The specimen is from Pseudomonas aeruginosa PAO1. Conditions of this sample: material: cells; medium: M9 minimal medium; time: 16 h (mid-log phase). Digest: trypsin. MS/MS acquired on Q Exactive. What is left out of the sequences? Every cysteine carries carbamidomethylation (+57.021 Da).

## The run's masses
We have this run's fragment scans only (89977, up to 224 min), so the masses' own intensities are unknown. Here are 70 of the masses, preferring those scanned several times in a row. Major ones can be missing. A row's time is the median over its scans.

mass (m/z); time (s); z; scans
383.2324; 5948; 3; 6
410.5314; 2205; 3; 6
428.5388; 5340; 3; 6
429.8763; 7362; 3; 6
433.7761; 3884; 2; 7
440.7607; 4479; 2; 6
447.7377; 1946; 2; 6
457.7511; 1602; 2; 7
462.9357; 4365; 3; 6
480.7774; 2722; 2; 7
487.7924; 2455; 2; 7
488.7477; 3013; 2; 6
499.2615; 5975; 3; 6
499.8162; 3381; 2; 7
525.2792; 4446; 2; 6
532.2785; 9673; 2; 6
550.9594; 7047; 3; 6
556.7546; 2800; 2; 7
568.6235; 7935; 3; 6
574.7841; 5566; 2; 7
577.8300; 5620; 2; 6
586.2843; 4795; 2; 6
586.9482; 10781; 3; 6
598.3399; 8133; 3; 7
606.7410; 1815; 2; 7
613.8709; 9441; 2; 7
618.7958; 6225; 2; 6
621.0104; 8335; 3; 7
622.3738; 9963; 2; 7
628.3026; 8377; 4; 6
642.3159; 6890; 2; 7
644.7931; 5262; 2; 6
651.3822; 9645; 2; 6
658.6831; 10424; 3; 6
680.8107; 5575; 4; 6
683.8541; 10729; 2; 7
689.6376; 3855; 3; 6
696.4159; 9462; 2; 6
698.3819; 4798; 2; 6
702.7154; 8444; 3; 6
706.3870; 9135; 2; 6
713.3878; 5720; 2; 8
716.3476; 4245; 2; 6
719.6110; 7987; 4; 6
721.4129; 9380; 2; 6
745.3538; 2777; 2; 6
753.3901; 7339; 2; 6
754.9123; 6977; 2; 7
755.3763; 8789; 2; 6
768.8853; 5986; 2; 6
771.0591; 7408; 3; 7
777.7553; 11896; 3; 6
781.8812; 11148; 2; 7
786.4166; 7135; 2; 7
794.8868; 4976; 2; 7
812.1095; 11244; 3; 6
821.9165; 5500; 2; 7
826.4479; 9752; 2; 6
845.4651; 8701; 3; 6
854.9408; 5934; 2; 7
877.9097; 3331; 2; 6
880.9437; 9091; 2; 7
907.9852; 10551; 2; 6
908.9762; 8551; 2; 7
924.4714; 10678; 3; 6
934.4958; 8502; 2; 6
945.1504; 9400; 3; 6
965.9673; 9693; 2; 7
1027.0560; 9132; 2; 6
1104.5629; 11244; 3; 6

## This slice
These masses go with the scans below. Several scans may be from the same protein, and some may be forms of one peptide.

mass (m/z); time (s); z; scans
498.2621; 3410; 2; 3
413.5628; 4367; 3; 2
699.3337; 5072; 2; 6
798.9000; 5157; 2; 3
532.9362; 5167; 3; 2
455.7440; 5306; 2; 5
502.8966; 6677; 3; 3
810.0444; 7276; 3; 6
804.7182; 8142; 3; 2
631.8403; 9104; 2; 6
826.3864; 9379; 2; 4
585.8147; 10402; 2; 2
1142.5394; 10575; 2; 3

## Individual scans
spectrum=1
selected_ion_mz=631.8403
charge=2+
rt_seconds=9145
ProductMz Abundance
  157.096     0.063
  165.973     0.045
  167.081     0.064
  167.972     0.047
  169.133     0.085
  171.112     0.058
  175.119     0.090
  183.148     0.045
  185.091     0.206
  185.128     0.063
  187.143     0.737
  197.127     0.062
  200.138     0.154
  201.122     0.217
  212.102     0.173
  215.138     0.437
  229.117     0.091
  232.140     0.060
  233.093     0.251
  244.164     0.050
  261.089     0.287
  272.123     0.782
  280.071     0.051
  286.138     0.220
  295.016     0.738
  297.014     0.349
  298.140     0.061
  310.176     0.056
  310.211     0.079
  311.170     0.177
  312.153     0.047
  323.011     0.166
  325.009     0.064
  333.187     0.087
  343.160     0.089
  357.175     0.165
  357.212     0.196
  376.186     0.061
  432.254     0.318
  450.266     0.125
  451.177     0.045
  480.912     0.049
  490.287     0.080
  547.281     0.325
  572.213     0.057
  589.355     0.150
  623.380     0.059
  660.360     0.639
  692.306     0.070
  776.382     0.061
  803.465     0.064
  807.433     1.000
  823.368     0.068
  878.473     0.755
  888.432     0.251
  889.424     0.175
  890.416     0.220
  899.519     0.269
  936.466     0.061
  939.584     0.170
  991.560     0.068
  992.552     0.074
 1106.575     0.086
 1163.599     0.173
Assignments: {"807.433": "y7", "272.123": "b3", "878.473": "y8", "660.360": "y6", "547.281": "y5", "432.254": "y4", "286.138": "GDL internal", "1163.599": "y11", "357.175": "GDLA internal", "175.119": "y1", "333.187": "y3", "1106.575": "y10", "991.560": "y9", "157.096": "b2", "376.186": "FLD internal", "232.140": "y2"}
Peptide: VGDLAFLDVTGR [0.99]
From: cAMP-activated global transcriptional regulator Vfr (vfr, P55222)

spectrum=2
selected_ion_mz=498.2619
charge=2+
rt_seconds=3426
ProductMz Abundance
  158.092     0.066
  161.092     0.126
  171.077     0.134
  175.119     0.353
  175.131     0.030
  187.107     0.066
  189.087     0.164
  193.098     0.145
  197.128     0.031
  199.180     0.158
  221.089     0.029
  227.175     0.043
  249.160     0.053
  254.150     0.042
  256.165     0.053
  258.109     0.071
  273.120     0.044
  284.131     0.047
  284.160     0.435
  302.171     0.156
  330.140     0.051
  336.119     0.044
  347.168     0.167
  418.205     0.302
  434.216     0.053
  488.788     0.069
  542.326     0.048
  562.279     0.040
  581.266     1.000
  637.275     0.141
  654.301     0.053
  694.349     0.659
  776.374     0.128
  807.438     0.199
Assignments: {"581.266": "y5", "694.349": "y6", "284.160": "b3-18", "175.119": "y1", "418.205": "y4", "807.438": "y7", "347.168": "y3", "189.087": "b2", "199.180": "II-28 internal", "302.171": "b3", "171.077": "b2-18", "161.092": "a2", "158.092": "y1-17", "330.140": "y3-17", "273.120": "y2-17", "227.175": "II internal"}
Peptide: STIIYAGDR [0.99]
From: cAMP-activated global transcriptional regulator Vfr (vfr, P55222)

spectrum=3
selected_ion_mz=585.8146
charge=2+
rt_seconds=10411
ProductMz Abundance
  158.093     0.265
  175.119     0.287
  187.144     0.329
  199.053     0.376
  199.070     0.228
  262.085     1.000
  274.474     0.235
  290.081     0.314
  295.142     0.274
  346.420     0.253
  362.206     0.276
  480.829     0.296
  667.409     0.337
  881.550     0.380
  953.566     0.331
Assignments: {"262.085": "a2", "881.550": "y7", "667.409": "y5", "290.081": "b2", "362.206": "TLF internal"}
Peptide: CETLFFIIK [0.90]
From: cAMP-activated global transcriptional regulator Vfr (vfr, P55222)

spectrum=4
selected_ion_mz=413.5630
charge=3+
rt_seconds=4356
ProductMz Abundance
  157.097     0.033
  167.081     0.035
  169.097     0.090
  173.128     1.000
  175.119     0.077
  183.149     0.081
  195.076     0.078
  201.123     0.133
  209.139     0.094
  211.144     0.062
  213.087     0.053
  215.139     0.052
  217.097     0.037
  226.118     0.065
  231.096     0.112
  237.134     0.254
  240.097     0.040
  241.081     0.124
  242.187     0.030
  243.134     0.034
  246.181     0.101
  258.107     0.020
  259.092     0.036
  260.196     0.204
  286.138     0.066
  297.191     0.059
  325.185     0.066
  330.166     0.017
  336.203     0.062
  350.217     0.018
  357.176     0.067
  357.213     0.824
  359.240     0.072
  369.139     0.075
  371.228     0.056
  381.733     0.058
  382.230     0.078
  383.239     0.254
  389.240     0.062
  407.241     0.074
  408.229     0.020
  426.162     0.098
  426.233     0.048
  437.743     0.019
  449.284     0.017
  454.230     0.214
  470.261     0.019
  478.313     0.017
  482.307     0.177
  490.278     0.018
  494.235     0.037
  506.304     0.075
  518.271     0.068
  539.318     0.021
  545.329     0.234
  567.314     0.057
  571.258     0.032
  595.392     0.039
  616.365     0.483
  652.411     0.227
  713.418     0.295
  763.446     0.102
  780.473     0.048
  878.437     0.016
Assignments: {"173.128": "a2", "383.239": "y3", "652.411": "y6", "482.307": "y4", "201.123": "b2", "763.446": "y7-17", "246.181": "y2", "382.230": "y7-17(2+)", "407.241": "GLVH internal", "336.203": "VHV internal", "567.314": "y10-18(2+)", "780.473": "y7", "595.392": "y5", "350.217": "LVH internal", "449.284": "LVHV internal", "330.166": "b3"}
Peptide: SLEEQGLVHVK [0.99]
From: cAMP-activated global transcriptional regulator Vfr (vfr, P55222)
Probable co-eluting peptide: LPAGVEIK/2 at m/z 413.75, with b2 211.144, y2 260.196, y3 389.240, y5 545.329, y6 616.365, y7 713.418

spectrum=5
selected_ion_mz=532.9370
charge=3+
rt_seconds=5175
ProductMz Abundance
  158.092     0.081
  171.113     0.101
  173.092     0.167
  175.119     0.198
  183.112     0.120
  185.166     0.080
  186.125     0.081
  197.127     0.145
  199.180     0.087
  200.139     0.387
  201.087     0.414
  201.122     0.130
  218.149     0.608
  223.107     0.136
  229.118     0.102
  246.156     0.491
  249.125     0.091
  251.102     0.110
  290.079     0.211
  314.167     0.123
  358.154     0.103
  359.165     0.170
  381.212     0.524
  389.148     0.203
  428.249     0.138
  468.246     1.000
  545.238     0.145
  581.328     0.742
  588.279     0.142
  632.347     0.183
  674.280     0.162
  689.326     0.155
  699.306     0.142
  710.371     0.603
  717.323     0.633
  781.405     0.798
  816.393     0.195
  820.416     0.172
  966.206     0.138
Assignments: {"468.246": "y4", "781.405": "y7", "581.328": "y5", "717.323": "b6", "218.149": "y2", "710.371": "y6", "381.212": "y3", "201.087": "AE internal", "200.139": "b2", "290.079": "EC internal", "389.148": "VEC internal", "816.393": "b7", "359.165": "b6(2+)", "173.092": "AE-28 internal", "689.326": "a6", "588.279": "b5", "699.306": "b6-18", "428.249": "b4", "223.107": "SY-28 internal", "201.122": "y2-17", "183.112": "b2-17", "251.102": "SY internal", "229.118": "VE internal", "171.113": "VA internal"}
Peptide: AKVECEVAEISYAK [0.99]
From: cAMP-activated global transcriptional regulator Vfr (vfr, P55222)

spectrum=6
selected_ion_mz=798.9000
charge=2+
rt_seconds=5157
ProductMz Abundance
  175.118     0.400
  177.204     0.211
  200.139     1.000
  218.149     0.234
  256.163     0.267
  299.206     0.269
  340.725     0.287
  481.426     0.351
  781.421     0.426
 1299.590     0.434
Same neutral mass as scan 5, in a different charge state and at about the same time. Recurring here: scan 5's b2, y2 and y7.
Assignments: {"200.139": "b2", "781.421": "y7", "299.206": "b3", "218.149": "y2"}
Peptide: AKVECEVAEISYAK [0.90]
From: cAMP-activated global transcriptional regulator Vfr (vfr, P55222)

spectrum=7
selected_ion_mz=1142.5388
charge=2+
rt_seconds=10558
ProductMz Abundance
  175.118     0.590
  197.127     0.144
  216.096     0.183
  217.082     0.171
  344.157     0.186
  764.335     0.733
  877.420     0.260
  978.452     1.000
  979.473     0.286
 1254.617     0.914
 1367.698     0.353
Assignments: {"1254.617": "y11", "764.335": "y7", "175.118": "y1", "1367.698": "y12", "877.420": "y8", "344.157": "y3-17", "216.096": "SQ internal", "217.082": "SE internal"}
Peptide: ELSQQDSEILYTLGSQMADR [0.90]
From: cAMP-activated global transcriptional regulator Vfr (vfr, P55222)

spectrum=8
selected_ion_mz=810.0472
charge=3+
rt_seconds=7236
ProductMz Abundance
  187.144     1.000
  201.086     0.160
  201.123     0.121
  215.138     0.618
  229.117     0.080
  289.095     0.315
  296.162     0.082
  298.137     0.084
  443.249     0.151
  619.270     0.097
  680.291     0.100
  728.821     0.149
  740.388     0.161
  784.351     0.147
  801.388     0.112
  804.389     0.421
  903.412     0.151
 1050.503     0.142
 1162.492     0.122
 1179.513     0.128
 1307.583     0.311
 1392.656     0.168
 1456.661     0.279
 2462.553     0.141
Assignments: {"187.144": "a2", "215.138": "b2", "804.389": "y7", "289.095": "CQ internal", "1456.661": "y13", "1392.656": "y13-64", "740.388": "y7-64", "443.249": "b4", "784.351": "y14-17(2+)", "201.123": "LD-28 internal", "229.117": "LD internal"}
Peptide: TLLDLCQQPDAMTHPDGM(+15.99)QIK [0.60]
From: cAMP-activated global transcriptional regulator Vfr (vfr, P55222), if the peptide is right

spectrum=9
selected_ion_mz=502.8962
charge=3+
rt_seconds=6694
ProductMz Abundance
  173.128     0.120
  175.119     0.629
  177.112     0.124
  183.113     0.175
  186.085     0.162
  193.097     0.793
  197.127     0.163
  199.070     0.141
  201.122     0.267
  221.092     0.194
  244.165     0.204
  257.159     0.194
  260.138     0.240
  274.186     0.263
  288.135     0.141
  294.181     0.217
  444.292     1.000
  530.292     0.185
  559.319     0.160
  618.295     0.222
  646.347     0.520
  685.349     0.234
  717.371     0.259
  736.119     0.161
Assignments: -
Peptide: unidentified

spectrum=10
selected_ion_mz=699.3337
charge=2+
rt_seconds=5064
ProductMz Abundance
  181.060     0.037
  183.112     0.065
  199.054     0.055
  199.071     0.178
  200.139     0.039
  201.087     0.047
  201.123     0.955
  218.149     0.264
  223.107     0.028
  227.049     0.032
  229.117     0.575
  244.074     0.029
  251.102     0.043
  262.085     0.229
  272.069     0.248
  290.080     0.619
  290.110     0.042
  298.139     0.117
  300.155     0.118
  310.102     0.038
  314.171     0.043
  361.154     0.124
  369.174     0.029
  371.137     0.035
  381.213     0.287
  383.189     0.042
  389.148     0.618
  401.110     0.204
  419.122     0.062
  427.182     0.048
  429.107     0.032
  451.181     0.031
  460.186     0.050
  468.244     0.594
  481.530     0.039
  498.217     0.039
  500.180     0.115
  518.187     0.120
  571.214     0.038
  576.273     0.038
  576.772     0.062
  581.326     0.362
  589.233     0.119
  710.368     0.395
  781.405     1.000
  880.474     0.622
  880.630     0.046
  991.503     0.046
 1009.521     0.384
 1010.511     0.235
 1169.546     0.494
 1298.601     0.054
Relative to scan 5, this peptide measures about 199.14 Da lighter. Shared peaks include scan 5's y2, y3, y4, y5, y6 and y7. Shifted by that mass: scan 5's b4 to 229.117 (b2 here), b5 to 389.148 (b3 here), b6 to 518.187 (b4 here).
Assignments: {"781.405": "y7", "201.123": "a2", "880.474": "y8", "290.080": "EC internal", "389.148": "b3", "468.244": "y4", "229.117": "b2", "1169.546": "y10", "710.368": "y6", "1009.521": "y9", "581.326": "y5", "381.213": "y3", "218.149": "y2", "272.069": "EC-18 internal", "262.085": "EC-28 internal", "401.110": "ECE-18 internal", "361.154": "a3", "518.187": "b4", "300.155": "EVA internal", "500.180": "b4-18", "419.122": "ECE internal", "460.186": "CEVA internal", "201.087": "AE internal", "991.503": "y9-18", "251.102": "SY internal", "314.171": "AEI internal", "200.139": "y2-18", "576.273": "y10-18(2+)", "371.137": "b3-18", "223.107": "SY-28 internal"}
Peptide: VECEVAEISYAK [0.99]
From: cAMP-activated global transcriptional regulator Vfr (vfr, P55222)

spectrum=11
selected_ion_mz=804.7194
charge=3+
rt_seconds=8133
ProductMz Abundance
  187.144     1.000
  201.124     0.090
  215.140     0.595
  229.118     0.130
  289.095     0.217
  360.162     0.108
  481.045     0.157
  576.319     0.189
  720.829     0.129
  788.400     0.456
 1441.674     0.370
Assignments: {"187.144": "a2", "215.140": "b2", "788.400": "y7", "289.095": "CQ internal", "576.319": "y5", "229.118": "LD internal", "720.829": "y13(2+)", "201.124": "LD-28 internal"}
Peptide: TLLDLCQQPDAMTHPDGMQIK [0.60]
From: cAMP-activated global transcriptional regulator Vfr (vfr, P55222), if the peptide is right

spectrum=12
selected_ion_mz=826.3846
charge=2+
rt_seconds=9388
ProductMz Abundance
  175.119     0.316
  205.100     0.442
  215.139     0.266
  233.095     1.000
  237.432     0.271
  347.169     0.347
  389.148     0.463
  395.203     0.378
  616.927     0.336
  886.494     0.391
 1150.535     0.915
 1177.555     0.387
Assignments: {"1150.535": "y10", "389.148": "b3", "395.203": "y3", "175.119": "y1"}
Peptide: CDLIDDSPLLDGYR [0.90]
From: T6SS Phospholipase effector Tle1-like catalytic domain-containing protein (PA2063, Q9I252)

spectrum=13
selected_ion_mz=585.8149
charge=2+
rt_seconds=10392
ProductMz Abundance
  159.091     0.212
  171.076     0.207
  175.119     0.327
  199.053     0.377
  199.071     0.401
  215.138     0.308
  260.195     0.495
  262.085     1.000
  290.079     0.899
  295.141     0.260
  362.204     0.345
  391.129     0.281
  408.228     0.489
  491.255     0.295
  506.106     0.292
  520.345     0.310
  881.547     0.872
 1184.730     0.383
Assignments: {"262.085": "a2", "290.079": "b2", "881.547": "y7", "260.195": "y2", "408.228": "LFF internal", "362.204": "TLF internal", "520.345": "y4", "215.138": "TL internal", "391.129": "b3", "295.141": "FF internal"}
Peptide: CETLFFIIK [0.99]
From: cAMP-activated global transcriptional regulator Vfr (vfr, P55222)

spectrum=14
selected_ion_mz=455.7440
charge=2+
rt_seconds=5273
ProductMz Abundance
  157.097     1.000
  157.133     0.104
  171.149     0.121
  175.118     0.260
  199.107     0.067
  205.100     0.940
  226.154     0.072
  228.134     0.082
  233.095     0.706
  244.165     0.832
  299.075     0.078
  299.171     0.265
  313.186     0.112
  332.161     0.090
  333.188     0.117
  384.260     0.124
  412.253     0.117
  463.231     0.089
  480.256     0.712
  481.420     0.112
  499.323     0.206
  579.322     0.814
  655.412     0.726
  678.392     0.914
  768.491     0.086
Assignments: {"205.100": "a2", "678.392": "y6", "579.322": "y5", "480.256": "y4", "233.095": "b2", "175.118": "y1", "333.188": "y3", "332.161": "b3", "463.231": "y4-17"}
Peptide: TMVVFGTR [0.99]
From: cAMP-activated global transcriptional regulator Vfr (vfr, P55222)
Probable co-eluting peptide: AAIGVAALPK/2 at m/z 455.79, with y2 244.165, b4 313.186, b5 412.253, y5 499.323, y7 655.412, y8 768.491

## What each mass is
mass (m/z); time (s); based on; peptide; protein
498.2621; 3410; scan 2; STIIYAGDR; vfr
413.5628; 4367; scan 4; SLEEQGLVHVK; vfr
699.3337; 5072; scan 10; VECEVAEISYAK; vfr
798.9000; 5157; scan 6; AKVECEVAEISYAK; vfr
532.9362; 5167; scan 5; AKVECEVAEISYAK; vfr
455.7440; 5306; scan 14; TMVVFGTR; vfr
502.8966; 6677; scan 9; unknown; -
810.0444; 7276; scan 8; TLLDLCQQPDAMTHPDGM(+15.99)QIK (uncertain); vfr, if the peptide is right
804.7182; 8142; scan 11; TLLDLCQQPDAMTHPDGMQIK (uncertain); vfr, if the peptide is right
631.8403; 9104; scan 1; VGDLAFLDVTGR; vfr
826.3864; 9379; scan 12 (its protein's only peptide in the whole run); CDLIDDSPLLDGYR; T6SS Phospholipase effector Tle1-like catalytic domain-containing protein (Q9I252) (rests on one peptide)
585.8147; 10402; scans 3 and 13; CETLFFIIK; vfr
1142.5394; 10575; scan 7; ELSQQDSEILYTLGSQMADR; vfr

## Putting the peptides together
- Scans 1, 2, 3, 4, 5, 6, 7, 10, 13 and 14: 8 peptides of cAMP-activated global transcriptional regulator Vfr (vfr, P55222). These scans cover residues 29-46, 93-106, 109-128, 136-147, 194-204 and 207-214 of its 214 residues. Scans 8 and 11 may belong here too.